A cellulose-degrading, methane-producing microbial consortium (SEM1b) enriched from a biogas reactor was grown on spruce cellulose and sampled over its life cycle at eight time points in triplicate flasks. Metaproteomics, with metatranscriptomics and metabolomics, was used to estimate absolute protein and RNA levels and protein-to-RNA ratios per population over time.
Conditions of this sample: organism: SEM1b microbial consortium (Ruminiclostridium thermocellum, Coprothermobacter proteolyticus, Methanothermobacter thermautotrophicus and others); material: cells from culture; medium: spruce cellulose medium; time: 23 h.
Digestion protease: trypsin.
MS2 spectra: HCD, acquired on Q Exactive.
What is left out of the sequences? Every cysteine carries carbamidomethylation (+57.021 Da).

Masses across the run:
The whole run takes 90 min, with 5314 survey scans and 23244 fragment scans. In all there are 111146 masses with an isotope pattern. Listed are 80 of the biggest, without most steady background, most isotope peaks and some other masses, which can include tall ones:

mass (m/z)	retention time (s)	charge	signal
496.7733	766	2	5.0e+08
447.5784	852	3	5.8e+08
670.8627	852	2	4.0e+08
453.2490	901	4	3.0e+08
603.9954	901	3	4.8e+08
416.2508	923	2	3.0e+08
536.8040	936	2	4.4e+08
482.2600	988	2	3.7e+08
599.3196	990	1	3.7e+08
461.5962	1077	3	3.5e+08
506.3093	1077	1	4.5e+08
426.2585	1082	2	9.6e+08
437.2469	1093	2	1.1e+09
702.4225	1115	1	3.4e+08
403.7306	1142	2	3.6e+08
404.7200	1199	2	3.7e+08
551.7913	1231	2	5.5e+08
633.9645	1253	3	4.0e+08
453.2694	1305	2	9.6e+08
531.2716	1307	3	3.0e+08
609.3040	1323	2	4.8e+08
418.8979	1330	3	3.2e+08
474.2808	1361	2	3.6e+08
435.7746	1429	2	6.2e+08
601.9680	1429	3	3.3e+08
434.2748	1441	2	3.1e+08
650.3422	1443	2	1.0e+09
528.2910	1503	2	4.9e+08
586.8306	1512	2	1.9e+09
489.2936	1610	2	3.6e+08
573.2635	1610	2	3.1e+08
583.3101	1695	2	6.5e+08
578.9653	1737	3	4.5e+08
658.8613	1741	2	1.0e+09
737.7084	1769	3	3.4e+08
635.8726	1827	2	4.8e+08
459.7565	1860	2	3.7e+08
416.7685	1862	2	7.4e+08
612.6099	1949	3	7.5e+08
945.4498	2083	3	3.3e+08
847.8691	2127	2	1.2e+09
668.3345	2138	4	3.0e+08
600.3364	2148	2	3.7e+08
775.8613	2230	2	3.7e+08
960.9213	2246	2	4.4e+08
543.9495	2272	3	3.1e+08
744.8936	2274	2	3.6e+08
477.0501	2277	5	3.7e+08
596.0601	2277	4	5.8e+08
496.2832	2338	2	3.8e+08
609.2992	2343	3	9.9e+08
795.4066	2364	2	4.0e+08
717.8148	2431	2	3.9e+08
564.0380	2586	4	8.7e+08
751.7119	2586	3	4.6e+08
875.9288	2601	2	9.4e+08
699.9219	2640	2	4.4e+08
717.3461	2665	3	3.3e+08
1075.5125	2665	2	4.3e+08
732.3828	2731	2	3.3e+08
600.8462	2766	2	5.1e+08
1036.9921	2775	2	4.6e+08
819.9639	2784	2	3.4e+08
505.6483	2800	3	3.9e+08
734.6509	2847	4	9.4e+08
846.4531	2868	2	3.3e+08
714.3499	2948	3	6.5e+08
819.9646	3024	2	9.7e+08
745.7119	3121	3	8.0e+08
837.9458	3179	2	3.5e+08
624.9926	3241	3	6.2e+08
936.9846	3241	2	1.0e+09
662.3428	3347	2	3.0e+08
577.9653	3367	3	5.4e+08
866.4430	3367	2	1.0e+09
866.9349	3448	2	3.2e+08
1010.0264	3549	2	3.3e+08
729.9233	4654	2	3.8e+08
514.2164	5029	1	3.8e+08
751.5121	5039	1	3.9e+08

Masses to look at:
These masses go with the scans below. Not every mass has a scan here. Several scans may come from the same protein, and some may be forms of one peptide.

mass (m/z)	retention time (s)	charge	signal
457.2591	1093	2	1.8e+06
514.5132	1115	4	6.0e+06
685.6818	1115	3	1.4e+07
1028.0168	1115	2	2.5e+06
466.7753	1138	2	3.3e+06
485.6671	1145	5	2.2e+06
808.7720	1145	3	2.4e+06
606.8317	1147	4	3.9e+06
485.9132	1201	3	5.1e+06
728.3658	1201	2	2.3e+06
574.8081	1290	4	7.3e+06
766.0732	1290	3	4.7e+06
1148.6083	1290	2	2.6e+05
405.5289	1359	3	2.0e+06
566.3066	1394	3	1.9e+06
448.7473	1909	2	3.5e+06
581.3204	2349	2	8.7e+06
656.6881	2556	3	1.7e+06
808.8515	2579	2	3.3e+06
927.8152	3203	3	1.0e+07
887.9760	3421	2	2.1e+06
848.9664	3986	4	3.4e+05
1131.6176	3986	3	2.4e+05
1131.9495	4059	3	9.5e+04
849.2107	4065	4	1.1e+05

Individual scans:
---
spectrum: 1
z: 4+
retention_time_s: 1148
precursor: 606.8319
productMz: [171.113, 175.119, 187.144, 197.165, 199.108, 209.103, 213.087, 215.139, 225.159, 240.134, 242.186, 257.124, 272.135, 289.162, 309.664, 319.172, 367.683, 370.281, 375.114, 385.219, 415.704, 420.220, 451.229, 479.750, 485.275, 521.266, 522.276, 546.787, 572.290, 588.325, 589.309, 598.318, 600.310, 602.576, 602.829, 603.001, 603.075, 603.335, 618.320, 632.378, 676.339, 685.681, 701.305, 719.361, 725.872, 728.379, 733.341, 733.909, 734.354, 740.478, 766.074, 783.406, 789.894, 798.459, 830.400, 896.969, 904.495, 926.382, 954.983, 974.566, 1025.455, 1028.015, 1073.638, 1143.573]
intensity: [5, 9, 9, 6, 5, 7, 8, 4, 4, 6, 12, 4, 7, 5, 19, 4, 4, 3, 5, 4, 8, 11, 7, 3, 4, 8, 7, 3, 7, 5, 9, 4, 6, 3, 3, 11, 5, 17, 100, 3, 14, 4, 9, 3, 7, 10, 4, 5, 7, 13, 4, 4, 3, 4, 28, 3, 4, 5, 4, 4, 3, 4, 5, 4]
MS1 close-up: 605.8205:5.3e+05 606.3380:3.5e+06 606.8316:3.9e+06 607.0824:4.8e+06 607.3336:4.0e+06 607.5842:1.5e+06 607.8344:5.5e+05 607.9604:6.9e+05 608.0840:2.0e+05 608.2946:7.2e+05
Identified fragments: 175.119 is y1 +R, 319.172 is y3 +GS, 420.220 is y4 +T, 521.266 is y5 +T, 618.320 is y6 +P, 309.664 is y6++, 733.341 is y7 +D, 830.400 is y8 +P, 415.704 is y8++, 479.750 is y9++ +K, 1143.573 is y11 +GQ, 572.290 is y11++, 676.339 is y13++ +HA, 451.229 is y13+++, 725.872 is y14++ +V, 896.969 is y17++ +TLQ, 598.318 is y17+++, 1028.015 is y19++ +FD, 685.681 is y19+++, 728.379 is y20+++ +K, 766.074 is y21+++ +L, 242.186 is b2 +KL, 370.281 is b3 +K, 632.378 is b5 +FD, 974.566 is b8 +TLQ, 1073.638 is b9 +V, 733.909 is b13++, 603.001 is b16+++ +KPD, 600.310 is y6-H2O, 225.159 is b2-NH3, 602.576 is p-NH3++++, 171.113 is int. PT-CO, 187.144 is int. TL-CO, 199.108 is int. PT, 209.103 is int. HA, 213.087 is int. PD, 215.139 is int. TL, 257.124 is int. AGQ, 385.219 is int. AGQK, 602.829 is p-NH3++++ 13C, 603.075 is p-NH3++++ 13C2, 603.335 is b16+++ 13C
Match: KLKFDTLQVHAGQKPDPTTGSR
Estimated confidence: high, 99%
Not ruled out: nothing close
Protein: O-acetylhomoserine/O-acetylserine sulfhydrylase (Cthe_1842, A3DGI4, Acetivibrio thermocellus)

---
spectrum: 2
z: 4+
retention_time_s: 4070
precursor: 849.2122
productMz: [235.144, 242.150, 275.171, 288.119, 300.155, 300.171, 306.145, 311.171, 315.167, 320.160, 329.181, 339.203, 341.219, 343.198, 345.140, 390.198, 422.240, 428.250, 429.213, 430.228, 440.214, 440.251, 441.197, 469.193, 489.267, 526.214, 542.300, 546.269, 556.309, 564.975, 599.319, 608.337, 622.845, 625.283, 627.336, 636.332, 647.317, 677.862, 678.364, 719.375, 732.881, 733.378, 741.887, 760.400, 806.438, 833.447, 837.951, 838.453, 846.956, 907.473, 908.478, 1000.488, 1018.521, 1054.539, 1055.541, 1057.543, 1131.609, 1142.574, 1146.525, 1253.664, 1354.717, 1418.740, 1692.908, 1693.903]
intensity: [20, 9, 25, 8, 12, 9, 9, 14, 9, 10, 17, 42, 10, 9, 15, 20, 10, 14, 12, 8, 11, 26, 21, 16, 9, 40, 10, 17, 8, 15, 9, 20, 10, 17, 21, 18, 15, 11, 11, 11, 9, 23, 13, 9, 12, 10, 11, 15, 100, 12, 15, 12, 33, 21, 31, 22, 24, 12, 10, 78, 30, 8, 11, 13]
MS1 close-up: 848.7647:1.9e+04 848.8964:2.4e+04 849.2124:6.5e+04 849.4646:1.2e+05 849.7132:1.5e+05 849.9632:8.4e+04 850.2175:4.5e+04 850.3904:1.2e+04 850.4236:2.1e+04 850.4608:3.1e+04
Identified fragments: 275.171 is y3 +AGK, 390.198 is y4 +D, 489.267 is y5 +V, 636.332 is y6 +F, 806.438 is y8 +AV, 1057.543 is y11 +GGH, 1253.664 is y13 +PV, 627.336 is y13++, 1354.717 is y14 +T, 677.862 is y14++, 741.887 is y15++ +Q, 1692.908 is y17 +PI, 846.956 is y17++, 564.975 is y17+++, 329.181 is b3 +ISQ, 428.250 is b4 +V, 556.309 is b5 +Q, 719.375 is b6 +Y, 1018.521 is b9 +LGQ[+0.9840], 1131.609 is b10 +L, 732.881 is y15-H2O++, 733.378 is y15-NH3++, 837.951 is y17-H2O++, 311.171 is b3-H2O, 242.150 is int. IQ, 288.119 is int. SEA, 300.155 is int. LGQ[+0.9840], 315.167 is int. SQV, 339.203 is int. PIQ, 343.198 is int. IQT, 345.140 is int. SEAG, 440.251 is int. PIQT, 678.364 is y14++ 13C, 838.453 is y17-H2O++ 13C, 1693.903 is y17 13C
Match: ISQVQYLGQ[+0.9840]LLSEAGIPIQTPVGGHAVFVDAGK
Estimated confidence: fairly high, 85%
Not ruled out: other - very low, 15%
Protein: Tyrosine phenol-lyase (Beta-tyrosinase) (COPRO5265_1547, B5Y6C5, Coprothermobacter proteolyticus)

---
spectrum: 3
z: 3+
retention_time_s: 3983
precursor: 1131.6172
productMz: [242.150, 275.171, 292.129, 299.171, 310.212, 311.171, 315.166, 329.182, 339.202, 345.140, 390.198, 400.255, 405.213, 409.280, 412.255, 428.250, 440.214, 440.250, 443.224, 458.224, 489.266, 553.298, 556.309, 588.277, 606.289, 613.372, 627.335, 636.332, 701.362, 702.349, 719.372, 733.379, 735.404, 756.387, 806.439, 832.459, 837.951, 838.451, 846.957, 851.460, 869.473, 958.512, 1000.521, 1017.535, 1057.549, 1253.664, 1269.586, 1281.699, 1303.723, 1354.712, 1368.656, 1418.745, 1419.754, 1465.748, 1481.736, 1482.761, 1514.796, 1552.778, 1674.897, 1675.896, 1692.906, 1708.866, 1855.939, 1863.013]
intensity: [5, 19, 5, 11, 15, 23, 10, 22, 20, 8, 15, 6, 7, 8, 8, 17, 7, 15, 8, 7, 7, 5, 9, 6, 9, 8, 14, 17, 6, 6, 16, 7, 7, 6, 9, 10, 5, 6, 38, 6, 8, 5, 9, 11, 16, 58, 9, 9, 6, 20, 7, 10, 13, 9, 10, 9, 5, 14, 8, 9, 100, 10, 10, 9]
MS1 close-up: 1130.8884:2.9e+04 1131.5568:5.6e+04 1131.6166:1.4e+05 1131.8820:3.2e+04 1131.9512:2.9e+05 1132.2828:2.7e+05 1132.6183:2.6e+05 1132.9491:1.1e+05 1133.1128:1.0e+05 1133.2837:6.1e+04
Against scan 2, the neutral mass is about 0.99 Da lighter. Recurring here: scan 2's y6, y8, y11, y13, y13++, y14, y17 and y17++. Shifted by that mass: scan 2's b9 to 1017.535.
Identified fragments: 275.171 is y3 +AGK, 390.198 is y4 +D, 489.266 is y5 +V, 636.332 is y6 +F, 735.404 is y7 +V, 806.439 is y8 +A, 1000.521 is y10 +GH, 1057.549 is y11 +G, 1253.664 is y13 +PV, 627.335 is y13++, 1354.712 is y14 +T, 1482.761 is y15 +Q, 1692.906 is y17 +PI, 846.957 is y17++, 1863.013 is y19 +GI, 329.182 is b3 +ISQ, 428.250 is b4 +V, 556.309 is b5 +Q, 719.372 is b6 +Y, 832.459 is b7 +L, 1017.535 is b9 +GQ, 1465.748 is y15-NH3, 733.379 is y15-NH3++, 1674.897 is y17-H2O, 837.951 is y17-H2O++, 838.451 is y17-NH3++, 311.171 is b3-H2O, 701.362 is b6-H2O, 702.349 is b6-NH3, 400.255 is a4, 242.150 is int. QL, 292.129 is int. QY, 299.171 is int. LGQ, 315.166 is int. SQV, 339.202 is int. PIQ, 345.140 is int. SEAG, 405.213 is int. QYL, 412.255 is int. LGQL, 440.250 is int. PIQT, 443.224 is int. SQVQ, 1675.896 is y17-H2O 13C
Match: ISQVQYLGQLLSEAGIPIQTPVGGHAVFVDAGK
Estimated confidence: high, 99%
Not ruled out: nothing close
Protein: Tyrosine phenol-lyase (Beta-tyrosinase) (COPRO5265_1547, B5Y6C5, Coprothermobacter proteolyticus)

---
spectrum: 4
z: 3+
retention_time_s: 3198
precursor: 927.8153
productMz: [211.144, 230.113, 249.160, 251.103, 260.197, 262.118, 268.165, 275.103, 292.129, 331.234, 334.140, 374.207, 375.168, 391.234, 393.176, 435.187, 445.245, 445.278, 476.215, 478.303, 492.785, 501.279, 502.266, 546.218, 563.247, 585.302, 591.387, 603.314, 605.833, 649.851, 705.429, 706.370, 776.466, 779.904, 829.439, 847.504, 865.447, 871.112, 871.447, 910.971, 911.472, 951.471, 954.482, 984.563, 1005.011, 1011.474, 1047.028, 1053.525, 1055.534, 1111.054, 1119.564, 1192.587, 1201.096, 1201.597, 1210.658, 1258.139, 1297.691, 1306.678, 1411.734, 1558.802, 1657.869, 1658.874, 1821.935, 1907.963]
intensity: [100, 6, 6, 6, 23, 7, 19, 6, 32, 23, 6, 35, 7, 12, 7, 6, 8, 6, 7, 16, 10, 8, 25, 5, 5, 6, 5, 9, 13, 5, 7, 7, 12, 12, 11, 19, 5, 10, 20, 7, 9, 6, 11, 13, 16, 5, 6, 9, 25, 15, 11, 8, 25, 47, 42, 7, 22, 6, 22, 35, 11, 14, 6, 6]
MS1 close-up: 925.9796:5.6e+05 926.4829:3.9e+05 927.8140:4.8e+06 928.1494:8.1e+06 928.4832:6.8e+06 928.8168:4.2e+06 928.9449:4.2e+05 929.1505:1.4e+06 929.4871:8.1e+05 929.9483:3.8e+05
Identified fragments: 260.197 is y2 +LK, 331.234 is y3 +A, 478.303 is y4 +F, 591.387 is y5 +L, 705.429 is y6 +N, 776.466 is y7 +A, 847.504 is y8 +A, 984.563 is y9 +H, 492.785 is y9++, 1210.658 is y11 +PE, 605.833 is y11++, 1297.691 is y12 +S, 1411.734 is y13 +N, 706.370 is y13++, 1558.802 is y14 +F, 779.904 is y14++, 1657.869 is y15 +V, 829.439 is y15++, 910.971 is y16++ +Y, 1907.963 is y17 +S, 954.482 is y17++, 1005.011 is y18++ +T, 1055.534 is y19++ +T, 1119.564 is y20++ +Q, 1201.096 is y21++ +Y, 871.112 is y23+++ +PI, 268.165 is b3 +AVP, 1047.028 is y19-NH3++, 1111.054 is y20-NH3++, 1192.587 is y21-NH3++, 211.144 is int. PI, 230.113 is int. QT, 251.103 is int. SY, 262.118 is int. FN, 292.129 is int. YQ, 374.207 is int. PIY, 375.168 is int. YQT-H2O, 393.176 is int. YQT, 445.278 is int. LFAL, 502.266 is int. PIYQ, 603.314 is int. PIYQT, 871.447 is y23+++ 13C, 911.472 is y16++ 13C, 1201.597 is y21++ 13C, 1658.874 is y15 13C
Match: AVPIYQTTSYVFNSPEHAANLFALK
Estimated confidence: high, 99%
Not ruled out: nothing close
Protein: O-acetylhomoserine/O-acetylserine sulfhydrylase (Cthe_1842, A3DGI4, Acetivibrio thermocellus)

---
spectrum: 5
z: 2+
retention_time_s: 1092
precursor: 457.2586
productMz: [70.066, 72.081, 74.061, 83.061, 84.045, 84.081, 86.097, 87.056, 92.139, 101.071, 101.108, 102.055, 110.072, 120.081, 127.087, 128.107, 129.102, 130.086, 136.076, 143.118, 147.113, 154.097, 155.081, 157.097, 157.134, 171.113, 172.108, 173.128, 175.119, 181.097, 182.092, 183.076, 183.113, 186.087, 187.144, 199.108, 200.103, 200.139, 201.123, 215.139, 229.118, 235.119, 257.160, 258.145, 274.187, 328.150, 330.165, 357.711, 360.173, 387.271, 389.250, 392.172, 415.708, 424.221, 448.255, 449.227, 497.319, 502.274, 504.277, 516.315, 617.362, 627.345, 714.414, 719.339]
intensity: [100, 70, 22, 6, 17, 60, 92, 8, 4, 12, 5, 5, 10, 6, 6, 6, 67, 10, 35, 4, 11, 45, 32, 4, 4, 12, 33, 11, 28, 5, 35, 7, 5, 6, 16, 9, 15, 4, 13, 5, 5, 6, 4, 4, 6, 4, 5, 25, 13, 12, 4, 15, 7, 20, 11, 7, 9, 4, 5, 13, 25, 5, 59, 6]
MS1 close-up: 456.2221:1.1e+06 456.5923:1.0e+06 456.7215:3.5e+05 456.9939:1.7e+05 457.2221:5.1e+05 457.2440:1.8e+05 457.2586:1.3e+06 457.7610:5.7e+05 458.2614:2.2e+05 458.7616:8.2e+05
Identified fragments: 175.119 is y1 +R, 274.187 is y2 +V, 387.271 is y3 +L, 516.315 is y4 +E, 617.362 is y5 +T, 714.414 is y6 +P, 357.711 is y6++, 200.103 is b2 +QA, 257.160 is y2-NH3, 182.092 is b2-H2O, 183.076 is b2-NH3, 101.071 is a1, 172.108 is a2, 448.255 is p-H2O++, 171.113 is int. PT-CO, 181.097 is int. PT-H2O, 199.108 is int. PT, 328.150 is int. PTE, 70.066 is Imm-P, 72.081 is Imm-V, 74.061 is Imm-T, 84.045 is Imm-E-H2O, 86.097 is Imm-L/I, 102.055 is Imm-E
Match: QAPTELVR
Estimated confidence: high, 99%
Not ruled out: nothing close
Protein: Tyrosine phenol-lyase (Beta-tyrosinase) (COPRO5265_1547, B5Y6C5, Coprothermobacter proteolyticus)

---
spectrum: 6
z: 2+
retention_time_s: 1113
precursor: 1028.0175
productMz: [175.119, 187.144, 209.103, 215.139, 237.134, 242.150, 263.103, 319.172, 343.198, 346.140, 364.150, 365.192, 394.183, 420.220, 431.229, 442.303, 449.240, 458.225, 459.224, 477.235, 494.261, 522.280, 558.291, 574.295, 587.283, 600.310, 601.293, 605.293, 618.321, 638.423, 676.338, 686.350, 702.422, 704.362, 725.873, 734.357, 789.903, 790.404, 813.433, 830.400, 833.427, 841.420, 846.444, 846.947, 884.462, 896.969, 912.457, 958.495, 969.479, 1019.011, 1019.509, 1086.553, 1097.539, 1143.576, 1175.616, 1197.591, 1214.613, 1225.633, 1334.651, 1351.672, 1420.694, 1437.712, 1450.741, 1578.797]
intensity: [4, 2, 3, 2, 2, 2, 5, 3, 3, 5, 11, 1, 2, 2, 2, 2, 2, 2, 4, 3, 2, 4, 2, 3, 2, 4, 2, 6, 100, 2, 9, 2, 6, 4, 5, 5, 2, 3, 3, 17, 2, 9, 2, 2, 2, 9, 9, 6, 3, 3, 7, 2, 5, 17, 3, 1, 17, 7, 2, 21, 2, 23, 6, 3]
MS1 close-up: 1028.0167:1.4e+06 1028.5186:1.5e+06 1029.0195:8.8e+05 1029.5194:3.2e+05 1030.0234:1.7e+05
Relative to scan 1, the neutral mass is about 369.28 Da lighter. The peaks in common include scan 1's y3, y4, y6, y8, y11, y13++, y14++ and y17++. Shifted by that mass: scan 1's b5 to 263.103 (b2 here), b8 to 605.293 (b5 here), b9 to 704.362 (b6 here).
Identified fragments: 175.119 is y1 +R, 319.172 is y3 +GS, 420.220 is y4 +T, 618.321 is y6 +PT, 830.400 is y8 +PD, 958.495 is y9 +K, 1086.553 is y10 +Q, 1143.576 is y11 +G, 1214.613 is y12 +A, 1351.672 is y13 +H, 676.338 is y13++, 1450.741 is y14 +V, 725.873 is y14++, 1578.797 is y15 +Q, 789.903 is y15++, 846.444 is y16++ +L, 896.969 is y17++ +T, 263.103 is b2 +FD, 364.150 is b3 +T, 477.235 is b4 +L, 605.293 is b5 +Q, 704.362 is b6 +V, 841.420 is b7 +H, 912.457 is b8 +A, 969.479 is b9 +G, 1097.539 is b10 +Q, 1225.633 is b11 +K, 1437.712 is b13 +PD, 600.310 is y6-H2O, 601.293 is y6-NH3, 1197.591 is y12-NH3, 1334.651 is y13-NH3, 346.140 is b3-H2O, 459.224 is b4-H2O, 587.283 is b5-H2O, 686.350 is b6-H2O, 1420.694 is b13-NH3, 449.240 is a4, 884.462 is a8, 1019.011 is p-H2O++, 1019.509 is p-NH3++, 187.144 is int. TL-CO, 209.103 is int. HA, 215.139 is int. TL, 237.134 is int. VH, 242.150 is int. LQ, 343.198 is int. TLQ, 365.192 is int. QVH, 394.183 is int. HAGQ, 458.225 is int. DTLQ, 790.404 is y15++ 13C, 846.947 is y16++ 13C
Match: FDTLQVHAGQKPDPTTGSR
Estimated confidence: high, 99%
Not ruled out: nothing close
Protein: O-acetylhomoserine/O-acetylserine sulfhydrylase (Cthe_1842, A3DGI4, Acetivibrio thermocellus)

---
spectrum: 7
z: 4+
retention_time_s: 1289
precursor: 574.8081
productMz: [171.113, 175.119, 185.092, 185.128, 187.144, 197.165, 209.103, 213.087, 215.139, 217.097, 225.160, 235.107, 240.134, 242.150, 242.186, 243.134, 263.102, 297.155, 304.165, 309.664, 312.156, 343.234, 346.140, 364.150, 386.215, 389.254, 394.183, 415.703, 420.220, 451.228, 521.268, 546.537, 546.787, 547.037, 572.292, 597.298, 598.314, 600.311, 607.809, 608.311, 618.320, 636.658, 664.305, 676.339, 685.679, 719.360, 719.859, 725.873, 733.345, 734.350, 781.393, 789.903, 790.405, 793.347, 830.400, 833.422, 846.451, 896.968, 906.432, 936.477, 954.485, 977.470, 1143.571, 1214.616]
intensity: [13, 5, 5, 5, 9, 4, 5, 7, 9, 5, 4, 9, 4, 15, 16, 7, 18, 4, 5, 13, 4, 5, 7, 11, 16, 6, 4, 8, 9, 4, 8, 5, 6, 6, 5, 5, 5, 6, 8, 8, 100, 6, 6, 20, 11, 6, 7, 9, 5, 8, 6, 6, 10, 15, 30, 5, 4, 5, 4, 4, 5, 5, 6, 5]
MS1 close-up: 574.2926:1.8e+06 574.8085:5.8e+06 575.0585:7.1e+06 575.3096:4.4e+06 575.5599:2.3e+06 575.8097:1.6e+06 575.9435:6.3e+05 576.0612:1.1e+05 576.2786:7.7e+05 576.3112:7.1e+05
Compared with scan 1, this peptide measures about 128.10 Da lighter. Recurring here: that scan's y11, y11++, y13++, y13+++, y14++, y17++, y17+++ and y19+++. Shifted by that mass: scan 1's b3 to 242.186 (b2 here).
Identified fragments: 175.119 is y1 +R, 420.220 is y4 +TGS, 521.268 is y5 +T, 618.320 is y6 +P, 309.664 is y6++, 733.345 is y7 +D, 830.400 is y8 +P, 415.703 is y8++, 1143.571 is y11 +GQK, 572.292 is y11++, 1214.616 is y12 +A, 607.809 is y12++, 676.339 is y13++ +H, 451.228 is y13+++, 725.873 is y14++ +V, 789.903 is y15++ +Q, 846.451 is y16++ +L, 896.968 is y17++ +T, 598.314 is y17+++, 954.485 is y18++ +D, 636.658 is y18+++, 685.679 is y19+++ +F, 546.537 is y20++++ +K, 242.186 is b2 +LK, 389.254 is b3 +F, 600.311 is y6-H2O, 781.393 is y15-NH3++, 225.160 is b2-NH3, 185.092 is int. PD-CO, 187.144 is int. TL-CO, 209.103 is int. HA, 213.087 is int. PD, 215.139 is int. TL, 235.107 is int. FD-CO, 242.150 is int. LQ, 263.102 is int. FD, 346.140 is int. FDT-H2O, 364.150 is int. FDT, 394.183 is int. HAGQ, 546.787 is y20++++ 13C, 547.037 is y20++++ 13C2, 608.311 is y12++ 13C, 790.405 is y15++ 13C
Match: LKFDTLQVHAGQKPDPTTGSR
Estimated confidence: high, 99%
Not ruled out: nothing close
Protein: O-acetylhomoserine/O-acetylserine sulfhydrylase (Cthe_1842, A3DGI4, Acetivibrio thermocellus)

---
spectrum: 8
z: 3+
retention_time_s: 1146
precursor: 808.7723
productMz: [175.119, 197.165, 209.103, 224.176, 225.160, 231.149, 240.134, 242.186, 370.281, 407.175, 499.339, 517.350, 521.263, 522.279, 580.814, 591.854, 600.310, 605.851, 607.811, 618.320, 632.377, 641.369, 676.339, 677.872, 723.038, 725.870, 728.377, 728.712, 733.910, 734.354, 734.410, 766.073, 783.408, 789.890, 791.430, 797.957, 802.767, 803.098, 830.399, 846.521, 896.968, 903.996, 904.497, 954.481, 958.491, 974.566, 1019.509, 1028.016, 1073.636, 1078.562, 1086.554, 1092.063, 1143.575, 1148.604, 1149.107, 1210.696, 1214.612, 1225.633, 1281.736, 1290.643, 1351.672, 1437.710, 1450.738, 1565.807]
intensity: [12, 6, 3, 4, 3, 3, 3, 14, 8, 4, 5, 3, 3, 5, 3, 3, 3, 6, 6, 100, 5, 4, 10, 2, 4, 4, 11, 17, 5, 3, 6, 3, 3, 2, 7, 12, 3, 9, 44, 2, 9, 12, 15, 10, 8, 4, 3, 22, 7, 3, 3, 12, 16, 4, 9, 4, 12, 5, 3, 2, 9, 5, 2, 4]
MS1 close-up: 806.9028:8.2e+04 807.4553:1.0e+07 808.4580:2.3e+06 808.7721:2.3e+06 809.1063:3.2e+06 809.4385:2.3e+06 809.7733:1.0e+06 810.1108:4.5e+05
The same neutral mass as scan 1, at another charge and at about the same time. The peaks in common include that scan's y8, y11, y13++, y14++, y17++, y19++, y20+++ and y21+++.
Identified fragments: 175.119 is y1 +R, 521.263 is y5, 618.320 is y6 +P, 830.399 is y8 +PD, 958.491 is y9 +K, 1086.554 is y10 +Q, 1143.575 is y11 +G, 1214.612 is y12 +A, 607.811 is y12++, 1351.672 is y13 +H, 676.339 is y13++, 1450.738 is y14 +V, 725.870 is y14++, 896.968 is y17++ +TLQ, 954.481 is y18++ +D, 1028.016 is y19++ +F, 1092.063 is y20++ +K, 728.377 is y20+++, 1148.604 is y21++ +L, 766.073 is y21+++, 242.186 is b2 +KL, 370.281 is b3 +K, 517.350 is b4 +F, 632.377 is b5 +D, 974.566 is b8 +TLQ, 1073.636 is b9 +V, 1210.696 is b10 +H, 605.851 is b10++, 1281.736 is b11 +A, 641.369 is b11++, 733.910 is b13++ +GQ, 797.957 is b14++ +K, 903.996 is b16++ +PD, 600.310 is y6-H2O, 1019.509 is y19-NH3++, 224.176 is b2-H2O, 225.160 is b2-NH3, 499.339 is b4-H2O, 802.767 is p-H2O+++, 803.098 is p-NH3+++, 209.103 is int. HA, 728.712 is y20+++ 13C, 734.410 is b13++ 13C, 904.497 is b16++ 13C, 1149.107 is y21++ 13C
Match: KLKFDTLQVHAGQKPDPTTGSR
Estimated confidence: high, 99%
Not ruled out: nothing close
Protein: O-acetylhomoserine/O-acetylserine sulfhydrylase (Cthe_1842, A3DGI4, Acetivibrio thermocellus)

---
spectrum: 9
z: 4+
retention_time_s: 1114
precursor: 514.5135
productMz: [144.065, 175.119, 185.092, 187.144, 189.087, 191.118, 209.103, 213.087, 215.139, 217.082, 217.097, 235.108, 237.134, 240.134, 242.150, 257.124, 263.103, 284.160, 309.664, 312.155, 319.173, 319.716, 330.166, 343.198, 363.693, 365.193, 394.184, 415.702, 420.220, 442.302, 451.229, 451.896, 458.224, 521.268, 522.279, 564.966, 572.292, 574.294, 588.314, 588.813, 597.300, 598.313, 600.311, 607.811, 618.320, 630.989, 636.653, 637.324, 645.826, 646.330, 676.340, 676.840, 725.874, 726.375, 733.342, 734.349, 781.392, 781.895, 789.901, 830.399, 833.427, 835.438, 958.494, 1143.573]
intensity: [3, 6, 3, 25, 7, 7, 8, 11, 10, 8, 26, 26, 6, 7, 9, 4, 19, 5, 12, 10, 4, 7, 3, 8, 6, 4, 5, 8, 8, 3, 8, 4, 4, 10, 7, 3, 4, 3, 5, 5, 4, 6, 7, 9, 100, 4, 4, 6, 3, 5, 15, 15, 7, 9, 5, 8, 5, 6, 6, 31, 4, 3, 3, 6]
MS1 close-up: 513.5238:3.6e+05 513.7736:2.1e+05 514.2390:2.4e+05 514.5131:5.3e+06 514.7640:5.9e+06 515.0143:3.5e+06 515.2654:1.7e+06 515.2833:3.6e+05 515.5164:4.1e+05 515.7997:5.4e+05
Same neutral mass as scan 6, at another charge and at about the same time. The peaks in common include that scan's y4, y6, y8, y9, y11, y13++, y14++ and y15++.
Identified fragments: 175.119 is y1 +R, 319.173 is y3 +GS, 420.220 is y4 +T, 521.268 is y5 +T, 618.320 is y6 +P, 309.664 is y6++, 733.342 is y7 +D, 830.399 is y8 +P, 415.702 is y8++, 958.494 is y9 +K, 1143.573 is y11 +GQ, 572.292 is y11++, 607.811 is y12++ +A, 676.340 is y13++ +H, 451.229 is y13+++, 725.874 is y14++ +V, 789.901 is y15++ +Q, 598.313 is y17+++ +TL, 636.653 is y18+++ +D, 263.103 is b2 +FD, 600.311 is y6-H2O, 781.392 is y15-NH3++, 235.108 is a2, 185.092 is int. PD-CO, 187.144 is int. TL-CO, 189.087 is int. DT-CO, 209.103 is int. HA, 213.087 is int. PD, 215.139 is int. TL, 217.082 is int. DT, 237.134 is int. VH, 242.150 is int. LQ, 257.124 is int. AGQ, 312.155 is int. DTL-H2O, 330.166 is int. DTL, 343.198 is int. TLQ, 365.193 is int. QVH, 394.184 is int. HAGQ, 458.224 is int. DTLQ, 676.840 is y13++ 13C, 726.375 is y14++ 13C, 781.895 is y15-NH3++ 13C
Match: FDTLQVHAGQKPDPTTGSR
Estimated confidence: high, 99%
Not ruled out: nothing close
Protein: O-acetylhomoserine/O-acetylserine sulfhydrylase (Cthe_1842, A3DGI4, Acetivibrio thermocellus)

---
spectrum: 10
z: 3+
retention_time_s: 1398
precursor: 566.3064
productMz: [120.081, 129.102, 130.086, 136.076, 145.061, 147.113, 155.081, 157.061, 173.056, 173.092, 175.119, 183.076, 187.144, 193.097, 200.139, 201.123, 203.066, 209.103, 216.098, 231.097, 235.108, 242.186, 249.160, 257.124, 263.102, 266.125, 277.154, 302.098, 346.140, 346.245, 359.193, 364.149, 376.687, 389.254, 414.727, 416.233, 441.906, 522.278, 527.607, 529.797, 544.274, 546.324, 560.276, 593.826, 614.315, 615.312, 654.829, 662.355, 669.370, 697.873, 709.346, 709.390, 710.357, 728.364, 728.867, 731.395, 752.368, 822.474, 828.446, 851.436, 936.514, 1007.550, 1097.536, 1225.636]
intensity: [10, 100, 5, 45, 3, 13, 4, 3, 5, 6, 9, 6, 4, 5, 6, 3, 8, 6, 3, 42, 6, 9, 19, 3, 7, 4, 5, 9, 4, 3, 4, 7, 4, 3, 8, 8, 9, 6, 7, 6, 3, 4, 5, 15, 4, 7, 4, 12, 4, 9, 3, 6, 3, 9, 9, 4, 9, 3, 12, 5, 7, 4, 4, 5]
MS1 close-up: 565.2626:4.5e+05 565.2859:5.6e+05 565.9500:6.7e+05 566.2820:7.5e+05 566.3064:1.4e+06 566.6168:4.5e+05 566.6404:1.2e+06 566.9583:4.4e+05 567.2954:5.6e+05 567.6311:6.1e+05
Compared with scan 7, the neutral mass is about 599.31 Da lighter. The peaks in common include that scan's b2 and b3. Moved by the same mass, divided by the ion's charge: scan 7's y8 to 231.097 (y2 here), y11 to 544.274 (y5 here), y12 to 615.312 (y6 here), y13++ to 376.687 (y7++ here), y18++ to 654.829 (y12++ here).
Identified fragments: 231.097 is y2 +PD, 359.193 is y3 +K, 544.274 is y5 +GQ, 615.312 is y6 +A, 752.368 is y7 +H, 376.687 is y7++, 851.436 is y8 +V, 654.829 is y12++, 728.364 is y13++ +F, 242.186 is b2 +LK, 389.254 is b3 +F, 257.124 is int. AGQ, 266.125 is int. HAG, 346.140 is int. FDT-H2O, 364.149 is int. FDT, 120.081 is Imm-F, 728.867 is y13++ 13C
Match: LKFDTLQVHAGQKPD
Estimated confidence: high, 99%
Not ruled out: nothing close
Protein: O-acetylhomoserine/O-acetylserine sulfhydrylase (Cthe_1842, A3DGI4, Acetivibrio thermocellus)

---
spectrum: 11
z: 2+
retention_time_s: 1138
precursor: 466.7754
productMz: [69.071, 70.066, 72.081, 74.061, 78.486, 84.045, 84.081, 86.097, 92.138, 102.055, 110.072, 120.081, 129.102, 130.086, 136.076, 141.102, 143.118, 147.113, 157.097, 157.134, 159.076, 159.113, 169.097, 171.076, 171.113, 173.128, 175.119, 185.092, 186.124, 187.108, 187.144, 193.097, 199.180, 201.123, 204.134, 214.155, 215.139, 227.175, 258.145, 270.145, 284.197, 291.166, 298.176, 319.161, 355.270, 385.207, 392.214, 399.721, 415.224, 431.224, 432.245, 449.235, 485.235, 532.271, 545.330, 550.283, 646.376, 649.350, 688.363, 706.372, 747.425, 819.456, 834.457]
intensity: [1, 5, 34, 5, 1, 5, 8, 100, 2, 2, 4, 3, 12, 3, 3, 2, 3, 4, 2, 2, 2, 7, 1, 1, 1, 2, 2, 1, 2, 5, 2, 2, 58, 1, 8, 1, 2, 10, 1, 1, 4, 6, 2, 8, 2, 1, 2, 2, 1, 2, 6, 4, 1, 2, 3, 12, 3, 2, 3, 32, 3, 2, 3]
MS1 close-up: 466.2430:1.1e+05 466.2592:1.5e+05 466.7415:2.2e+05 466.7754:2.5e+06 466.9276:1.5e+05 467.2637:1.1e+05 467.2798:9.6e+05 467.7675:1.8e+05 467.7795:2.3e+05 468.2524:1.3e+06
Identified fragments: 147.113 is y1 +K, 204.134 is y2 +G, 291.166 is y3 +S, 392.214 is y4 +T, 449.235 is y5 +G, 550.283 is y6 +T, 649.350 is y7 +V, 706.372 is y8 +G, 819.456 is y9 +I, 227.175 is b2 +LI, 284.197 is b3 +G, 129.102 is y1-H2O, 130.086 is y1-NH3, 186.124 is y2-H2O, 187.108 is y2-NH3, 431.224 is y5-H2O, 532.271 is y6-H2O, 688.363 is y8-H2O, 199.180 is a2, 143.118 is int. IG-CO, 157.097 is int. GV, 159.076 is int. TG, 171.113 is int. IG, 173.128 is int. VT-CO, 201.123 is int. VT, 258.145 is int. GVT, 72.081 is Imm-V, 74.061 is Imm-T, 84.081 is Imm-K-NH3, 86.097 is Imm-L/I
Match: LIGVTGTSGK
Estimated confidence: high, 99%
Not ruled out: nothing close
Protein: UDP-N-acetylmuramoyl-L-alanyl-D-glutamate--2,6-diaminopimelate ligase (murE, F4LT12, Tepidanaerobacter acetatoxydans)

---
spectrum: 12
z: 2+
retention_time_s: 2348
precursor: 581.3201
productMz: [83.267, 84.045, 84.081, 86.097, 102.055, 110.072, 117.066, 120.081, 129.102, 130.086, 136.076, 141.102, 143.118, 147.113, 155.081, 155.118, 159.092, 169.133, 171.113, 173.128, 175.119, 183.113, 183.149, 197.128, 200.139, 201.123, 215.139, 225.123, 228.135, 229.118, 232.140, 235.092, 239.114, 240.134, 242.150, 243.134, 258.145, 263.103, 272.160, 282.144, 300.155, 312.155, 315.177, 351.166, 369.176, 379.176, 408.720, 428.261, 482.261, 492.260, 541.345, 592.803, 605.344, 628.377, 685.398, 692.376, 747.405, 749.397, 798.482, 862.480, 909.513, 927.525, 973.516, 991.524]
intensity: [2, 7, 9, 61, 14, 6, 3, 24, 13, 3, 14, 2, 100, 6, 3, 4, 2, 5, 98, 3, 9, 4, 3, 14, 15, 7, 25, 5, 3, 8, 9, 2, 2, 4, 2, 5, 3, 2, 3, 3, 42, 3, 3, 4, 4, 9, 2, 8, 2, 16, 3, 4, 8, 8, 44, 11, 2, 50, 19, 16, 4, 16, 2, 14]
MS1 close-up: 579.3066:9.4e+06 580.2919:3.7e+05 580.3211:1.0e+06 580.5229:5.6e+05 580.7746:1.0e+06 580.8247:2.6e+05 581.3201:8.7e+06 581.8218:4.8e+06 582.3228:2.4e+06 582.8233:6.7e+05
Identified fragments: 175.119 is y1 +R, 232.140 is y2 +G, 379.176 is y3 +M[+15.9949], 492.260 is y4 +L, 605.344 is y5 +L, 692.376 is y6 +S, 749.397 is y7 +G, 862.480 is y8 +I, 991.524 is y9 +E, 171.113 is b2 +AV, 300.155 is b3 +E, 315.177 is y3-CH4SO, 428.261 is y4-CH4SO, 541.345 is y5-CH4SO, 628.377 is y6-CH4SO, 685.398 is y7-CH4SO, 798.482 is y8-CH4SO, 927.525 is y9-CH4SO, 973.516 is y9-H2O, 282.144 is b3-H2O, 143.118 is a2, 272.160 is a3, 173.128 is int. SL-CO, 183.113 is int. SL-H2O, 201.123 is int. SL, 215.139 is int. EI-CO, 225.123 is int. EI-H2O, 229.118 is int. VE, 240.134 is int. IGS-H2O, 243.134 is int. EI, 258.145 is int. IGS, 84.045 is Imm-E-H2O, 86.097 is Imm-L/I, 102.055 is Imm-E
Match: AVEIGSLLM[+15.9949]GR
Estimated confidence: high, 99%
Not ruled out: nothing close
Protein: Tyrosine phenol-lyase (Beta-tyrosinase) (COPRO5265_1547, B5Y6C5, Coprothermobacter proteolyticus)

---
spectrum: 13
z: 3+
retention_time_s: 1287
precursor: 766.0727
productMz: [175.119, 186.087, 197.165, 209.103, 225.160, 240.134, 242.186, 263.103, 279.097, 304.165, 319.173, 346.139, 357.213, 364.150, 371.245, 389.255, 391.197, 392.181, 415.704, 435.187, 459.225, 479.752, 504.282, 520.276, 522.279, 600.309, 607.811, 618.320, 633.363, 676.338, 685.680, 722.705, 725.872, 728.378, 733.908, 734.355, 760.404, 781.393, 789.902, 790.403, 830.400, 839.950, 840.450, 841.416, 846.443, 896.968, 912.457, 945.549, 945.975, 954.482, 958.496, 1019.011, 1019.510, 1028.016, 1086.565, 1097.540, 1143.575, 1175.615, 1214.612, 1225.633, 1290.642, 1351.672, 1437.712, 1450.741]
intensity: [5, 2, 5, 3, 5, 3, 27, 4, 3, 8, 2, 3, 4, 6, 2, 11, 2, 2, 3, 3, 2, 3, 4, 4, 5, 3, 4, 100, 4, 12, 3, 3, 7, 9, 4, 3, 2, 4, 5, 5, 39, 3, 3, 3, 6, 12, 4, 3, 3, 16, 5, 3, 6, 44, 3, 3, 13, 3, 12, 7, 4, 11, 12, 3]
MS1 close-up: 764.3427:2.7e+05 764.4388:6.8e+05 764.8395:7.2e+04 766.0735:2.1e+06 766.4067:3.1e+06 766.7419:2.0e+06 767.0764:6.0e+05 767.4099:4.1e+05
The same neutral mass as scan 7, at another charge and at about the same time. Recurring here: scan 7's y12++, y13++, y14++, y15++, y16++, y17++, y18++ and y19+++.
Identified fragments: 175.119 is y1 +R, 319.173 is y3 +GS, 618.320 is y6 +PTT, 830.400 is y8 +PD, 415.704 is y8++, 958.496 is y9 +K, 479.752 is y9++, 1143.575 is y11 +GQ, 1214.612 is y12 +A, 607.811 is y12++, 1351.672 is y13 +H, 676.338 is y13++, 1450.741 is y14 +V, 725.872 is y14++, 789.902 is y15++ +Q, 846.443 is y16++ +L, 896.968 is y17++ +T, 954.482 is y18++ +D, 1028.016 is y19++ +F, 685.680 is y19+++, 728.378 is y20+++ +K, 242.186 is b2 +LK, 389.255 is b3 +F, 504.282 is b4 +D, 945.549 is b8, 733.908 is b13++, 839.950 is b15++ +PD, 600.309 is y6-H2O, 781.393 is y15-NH3++, 945.975 is y18-NH3++, 1019.011 is y19-H2O++, 1019.510 is y19-NH3++, 225.160 is b2-NH3, 371.245 is b3-H2O, 760.404 is p-NH3+++, 186.087 is int. GQ, 209.103 is int. HA, 263.103 is int. FD, 346.139 is int. FDT-H2O, 364.150 is int. FDT, 391.197 is int. KFD, 790.403 is y15++ 13C, 840.450 is b15++ 13C
Match: LKFDTLQVHAGQKPDPTTGSR
Estimated confidence: high, 99%
Not ruled out: nothing close
Protein: O-acetylhomoserine/O-acetylserine sulfhydrylase (Cthe_1842, A3DGI4, Acetivibrio thermocellus)

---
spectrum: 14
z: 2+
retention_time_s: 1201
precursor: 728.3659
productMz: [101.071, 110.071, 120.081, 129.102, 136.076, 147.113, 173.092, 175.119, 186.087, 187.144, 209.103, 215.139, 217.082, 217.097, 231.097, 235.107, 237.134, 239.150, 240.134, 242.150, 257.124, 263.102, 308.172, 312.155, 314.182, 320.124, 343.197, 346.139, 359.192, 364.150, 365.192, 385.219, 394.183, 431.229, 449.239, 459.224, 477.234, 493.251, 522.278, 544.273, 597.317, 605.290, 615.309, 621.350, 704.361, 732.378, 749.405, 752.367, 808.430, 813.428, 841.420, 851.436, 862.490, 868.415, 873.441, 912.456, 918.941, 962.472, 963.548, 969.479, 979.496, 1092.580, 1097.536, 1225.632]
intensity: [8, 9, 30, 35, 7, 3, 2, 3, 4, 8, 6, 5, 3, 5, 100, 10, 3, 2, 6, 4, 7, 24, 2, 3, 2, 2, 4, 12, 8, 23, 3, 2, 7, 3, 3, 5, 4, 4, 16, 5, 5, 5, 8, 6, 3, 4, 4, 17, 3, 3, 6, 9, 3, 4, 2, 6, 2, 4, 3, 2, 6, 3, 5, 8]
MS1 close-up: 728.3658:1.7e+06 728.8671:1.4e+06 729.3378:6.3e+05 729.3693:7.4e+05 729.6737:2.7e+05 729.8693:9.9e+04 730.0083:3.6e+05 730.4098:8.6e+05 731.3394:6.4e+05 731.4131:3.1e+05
Compared with scan 10, this peptide measures about 241.18 Da lighter. Recurring here: scan 10's y2, y3, y5, y6, y7 and y8.
Identified fragments: 231.097 is y2 +PD, 359.192 is y3 +K, 544.273 is y5 +GQ, 615.309 is y6 +A, 752.367 is y7 +H, 851.436 is y8 +V, 979.496 is y9 +Q, 1092.580 is y10 +L, 597.317 is y11++ +T, 263.102 is b2 +FD, 364.150 is b3 +T, 477.234 is b4 +L, 605.290 is b5 +Q, 704.361 is b6 +V, 841.420 is b7 +H, 912.456 is b8 +A, 969.479 is b9 +G, 1097.536 is b10 +Q, 1225.632 is b11 +K, 962.472 is y9-NH3, 346.139 is b3-H2O, 459.224 is b4-H2O, 235.107 is a2, 449.239 is a4, 813.428 is a7, 186.087 is int. GQ, 187.144 is int. TL-CO, 209.103 is int. HA, 215.139 is int. TL, 217.082 is int. DT, 237.134 is int. VH, 242.150 is int. LQ, 257.124 is int. AGQ, 308.172 is int. VHA, 314.182 is int. GQK, 343.197 is int. TLQ, 365.192 is int. QVH, 385.219 is int. AGQK, 394.183 is int. HAGQ, 101.071 is Imm-Q, 110.071 is Imm-H, 120.081 is Imm-F
Match: FDTLQVHAGQKPD
Estimated confidence: high, 99%
Not ruled out: nothing close
Protein: O-acetylhomoserine/O-acetylserine sulfhydrylase (Cthe_1842, A3DGI4, Acetivibrio thermocellus)

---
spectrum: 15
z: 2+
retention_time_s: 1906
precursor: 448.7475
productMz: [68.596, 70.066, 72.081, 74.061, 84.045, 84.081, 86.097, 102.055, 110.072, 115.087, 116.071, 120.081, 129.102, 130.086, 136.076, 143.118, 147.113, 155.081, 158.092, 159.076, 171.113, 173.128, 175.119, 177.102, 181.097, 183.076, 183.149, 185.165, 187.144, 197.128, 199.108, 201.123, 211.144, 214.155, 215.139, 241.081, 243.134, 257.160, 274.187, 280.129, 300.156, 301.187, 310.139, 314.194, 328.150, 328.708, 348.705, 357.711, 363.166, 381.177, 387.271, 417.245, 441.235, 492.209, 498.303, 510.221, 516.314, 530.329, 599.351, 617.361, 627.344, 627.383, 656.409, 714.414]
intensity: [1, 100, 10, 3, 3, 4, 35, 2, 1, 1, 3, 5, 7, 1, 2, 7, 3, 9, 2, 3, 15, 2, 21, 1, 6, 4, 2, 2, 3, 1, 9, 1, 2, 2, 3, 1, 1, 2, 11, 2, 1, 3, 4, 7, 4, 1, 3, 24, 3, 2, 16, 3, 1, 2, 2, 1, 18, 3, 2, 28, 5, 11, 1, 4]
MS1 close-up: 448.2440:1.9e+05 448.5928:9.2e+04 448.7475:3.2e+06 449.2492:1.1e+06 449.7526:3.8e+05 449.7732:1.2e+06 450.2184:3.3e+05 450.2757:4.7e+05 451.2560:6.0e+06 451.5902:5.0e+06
Relative to scan 5, the neutral mass is about 17.02 Da lighter. Recurring here: that scan's y1, y2, y3, y4, y5, y6 and y6++. Moved by the same mass: scan 5's b2 to 183.076.
Identified fragments: 175.119 is y1 +R, 274.187 is y2 +V, 387.271 is y3 +L, 516.314 is y4 +E, 617.361 is y5 +T, 714.414 is y6 +P, 357.711 is y6++, 183.076 is b2 +[-17.0265]-QA, 280.129 is b3 +P, 381.177 is b4 +T, 510.221 is b5 +E, 158.092 is y1-NH3, 257.160 is y2-NH3, 498.303 is y4-H2O, 599.351 is y5-H2O, 348.705 is y6-H2O++, 363.166 is b4-H2O, 492.209 is b5-H2O, 84.045 is a1, 155.081 is a2, 171.113 is int. PT-CO, 181.097 is int. PT-H2O, 199.108 is int. PT, 215.139 is int. EL-CO, 243.134 is int. EL, 310.139 is int. PTE-H2O, 328.150 is int. PTE, 441.235 is int. PTEL, 70.066 is Imm-P, 72.081 is Imm-V, 74.061 is Imm-T, 86.097 is Imm-L/I, 102.055 is Imm-E
Match: [-17.0265]-QAPTELVR
Estimated confidence: high, 99%
Not ruled out: nothing close
Protein: Tyrosine phenol-lyase (Beta-tyrosinase) (COPRO5265_1547, B5Y6C5, Coprothermobacter proteolyticus)

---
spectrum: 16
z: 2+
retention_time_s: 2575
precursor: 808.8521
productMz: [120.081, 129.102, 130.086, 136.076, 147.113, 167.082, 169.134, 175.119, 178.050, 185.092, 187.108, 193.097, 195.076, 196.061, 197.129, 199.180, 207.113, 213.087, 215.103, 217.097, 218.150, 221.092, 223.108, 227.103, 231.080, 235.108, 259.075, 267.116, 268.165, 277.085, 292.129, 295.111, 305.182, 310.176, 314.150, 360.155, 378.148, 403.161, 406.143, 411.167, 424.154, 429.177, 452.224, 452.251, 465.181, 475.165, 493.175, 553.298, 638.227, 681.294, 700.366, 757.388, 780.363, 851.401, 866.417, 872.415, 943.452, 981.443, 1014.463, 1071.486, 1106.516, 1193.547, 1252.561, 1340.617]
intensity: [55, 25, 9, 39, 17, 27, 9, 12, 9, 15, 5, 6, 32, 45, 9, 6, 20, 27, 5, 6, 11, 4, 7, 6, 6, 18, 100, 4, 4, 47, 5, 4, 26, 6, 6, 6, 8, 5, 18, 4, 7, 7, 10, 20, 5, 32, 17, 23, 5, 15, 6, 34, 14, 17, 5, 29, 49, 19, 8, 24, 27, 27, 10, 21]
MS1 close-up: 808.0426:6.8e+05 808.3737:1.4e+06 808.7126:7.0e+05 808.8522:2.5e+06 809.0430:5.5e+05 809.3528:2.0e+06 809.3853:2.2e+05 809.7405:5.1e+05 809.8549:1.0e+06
Identified fragments: 147.113 is y1 +K, 218.150 is y2 +A, 305.182 is y3 +S, 452.251 is y4 +F, 553.298 is y5 +T, 700.366 is y6 +F, 757.388 is y7 +G, 872.415 is y8 +D, 943.452 is y9 +A, 1106.516 is y10 +Y, 1193.547 is y11 +S, 1340.617 is y12 +F, 277.085 is b2 +EM[+15.9949], 424.154 is b3 +F, 129.102 is y1-H2O, 130.086 is y1-NH3, 213.087 is b2-CH4SO, 259.075 is b2-H2O, 360.155 is b3-CH4SO, 406.143 is b3-H2O, 493.175 is b4-H2O, 207.113 is int. FS-CO, 217.097 is int. FS-H2O, 235.108 is int. FS, 267.116 is int. M[+15.9949]F-CO, 295.111 is int. M[+15.9949]F, 120.081 is Imm-F, 136.076 is Imm-Y
Match: EM[+15.9949]FSYADGFTFSAK
Estimated confidence: high, 99%
Not ruled out: nothing close
Protein: Tyrosine phenol-lyase (Beta-tyrosinase) (COPRO5265_1547, B5Y6C5, Coprothermobacter proteolyticus)

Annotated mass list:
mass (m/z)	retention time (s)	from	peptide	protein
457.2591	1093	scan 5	QAPTELVR	Tyrosine phenol-lyase (Beta-tyrosinase) (B5Y6C5)
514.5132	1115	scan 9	FDTLQVHAGQKPDPTTGSR	O-acetylhomoserine/O-acetylserine sulfhydrylase (A3DGI4)
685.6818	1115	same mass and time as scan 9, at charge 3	FDTLQVHAGQKPDPTTGSR	O-acetylhomoserine/O-acetylserine sulfhydrylase (A3DGI4)
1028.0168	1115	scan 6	FDTLQVHAGQKPDPTTGSR	O-acetylhomoserine/O-acetylserine sulfhydrylase (A3DGI4)
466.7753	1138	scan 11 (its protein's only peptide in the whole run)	LIGVTGTSGK	murE (rests on one peptide)
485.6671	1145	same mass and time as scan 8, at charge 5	KLKFDTLQVHAGQKPDPTTGSR	O-acetylhomoserine/O-acetylserine sulfhydrylase (A3DGI4)
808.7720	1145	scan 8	KLKFDTLQVHAGQKPDPTTGSR	O-acetylhomoserine/O-acetylserine sulfhydrylase (A3DGI4)
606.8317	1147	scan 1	KLKFDTLQVHAGQKPDPTTGSR	O-acetylhomoserine/O-acetylserine sulfhydrylase (A3DGI4)
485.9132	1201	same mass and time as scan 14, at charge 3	FDTLQVHAGQKPD	O-acetylhomoserine/O-acetylserine sulfhydrylase (A3DGI4)
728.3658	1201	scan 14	FDTLQVHAGQKPD	O-acetylhomoserine/O-acetylserine sulfhydrylase (A3DGI4)
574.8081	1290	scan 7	LKFDTLQVHAGQKPDPTTGSR	O-acetylhomoserine/O-acetylserine sulfhydrylase (A3DGI4)
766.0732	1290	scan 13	LKFDTLQVHAGQKPDPTTGSR	O-acetylhomoserine/O-acetylserine sulfhydrylase (A3DGI4)
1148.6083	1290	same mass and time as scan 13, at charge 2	LKFDTLQVHAGQKPDPTTGSR	O-acetylhomoserine/O-acetylserine sulfhydrylase (A3DGI4)
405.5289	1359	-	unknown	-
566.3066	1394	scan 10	LKFDTLQVHAGQKPD	O-acetylhomoserine/O-acetylserine sulfhydrylase (A3DGI4)
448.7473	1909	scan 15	[-17.0265]-QAPTELVR	Tyrosine phenol-lyase (Beta-tyrosinase) (B5Y6C5)
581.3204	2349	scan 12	AVEIGSLLM[+15.9949]GR	Tyrosine phenol-lyase (Beta-tyrosinase) (B5Y6C5)
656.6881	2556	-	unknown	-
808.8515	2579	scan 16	EM[+15.9949]FSYADGFTFSAK	Tyrosine phenol-lyase (Beta-tyrosinase) (B5Y6C5)
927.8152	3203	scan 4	AVPIYQTTSYVFNSPEHAANLFALK	O-acetylhomoserine/O-acetylserine sulfhydrylase (A3DGI4)
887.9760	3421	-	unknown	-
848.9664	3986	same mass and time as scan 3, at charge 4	ISQVQYLGQLLSEAGIPIQTPVGGHAVFVDAGK	Tyrosine phenol-lyase (Beta-tyrosinase) (B5Y6C5)
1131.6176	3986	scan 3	ISQVQYLGQLLSEAGIPIQTPVGGHAVFVDAGK	Tyrosine phenol-lyase (Beta-tyrosinase) (B5Y6C5)
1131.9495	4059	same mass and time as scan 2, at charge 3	ISQVQYLGQ[+0.9840]LLSEAGIPIQTPVGGHAVFVDAGK	Tyrosine phenol-lyase (Beta-tyrosinase) (B5Y6C5)
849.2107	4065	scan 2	ISQVQYLGQ[+0.9840]LLSEAGIPIQTPVGGHAVFVDAGK	Tyrosine phenol-lyase (Beta-tyrosinase) (B5Y6C5)

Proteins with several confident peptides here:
- Scans 1, 4, 6, 7, 8, 9, 10, 13 and 14: 6 peptides of O-acetylhomoserine/O-acetylserine sulfhydrylase (Cthe_1842, A3DGI4, Acetivibrio thermocellus). These scans cover residues 5-51 of its 430 residues.
- Scans 2, 3, 5, 12, 15 and 16: 4 peptides of Tyrosine phenol-lyase (Beta-tyrosinase) (COPRO5265_1547, B5Y6C5, Coprothermobacter proteolyticus). These scans cover residues 242-255, 319-351 and 378-396 of its 448 residues.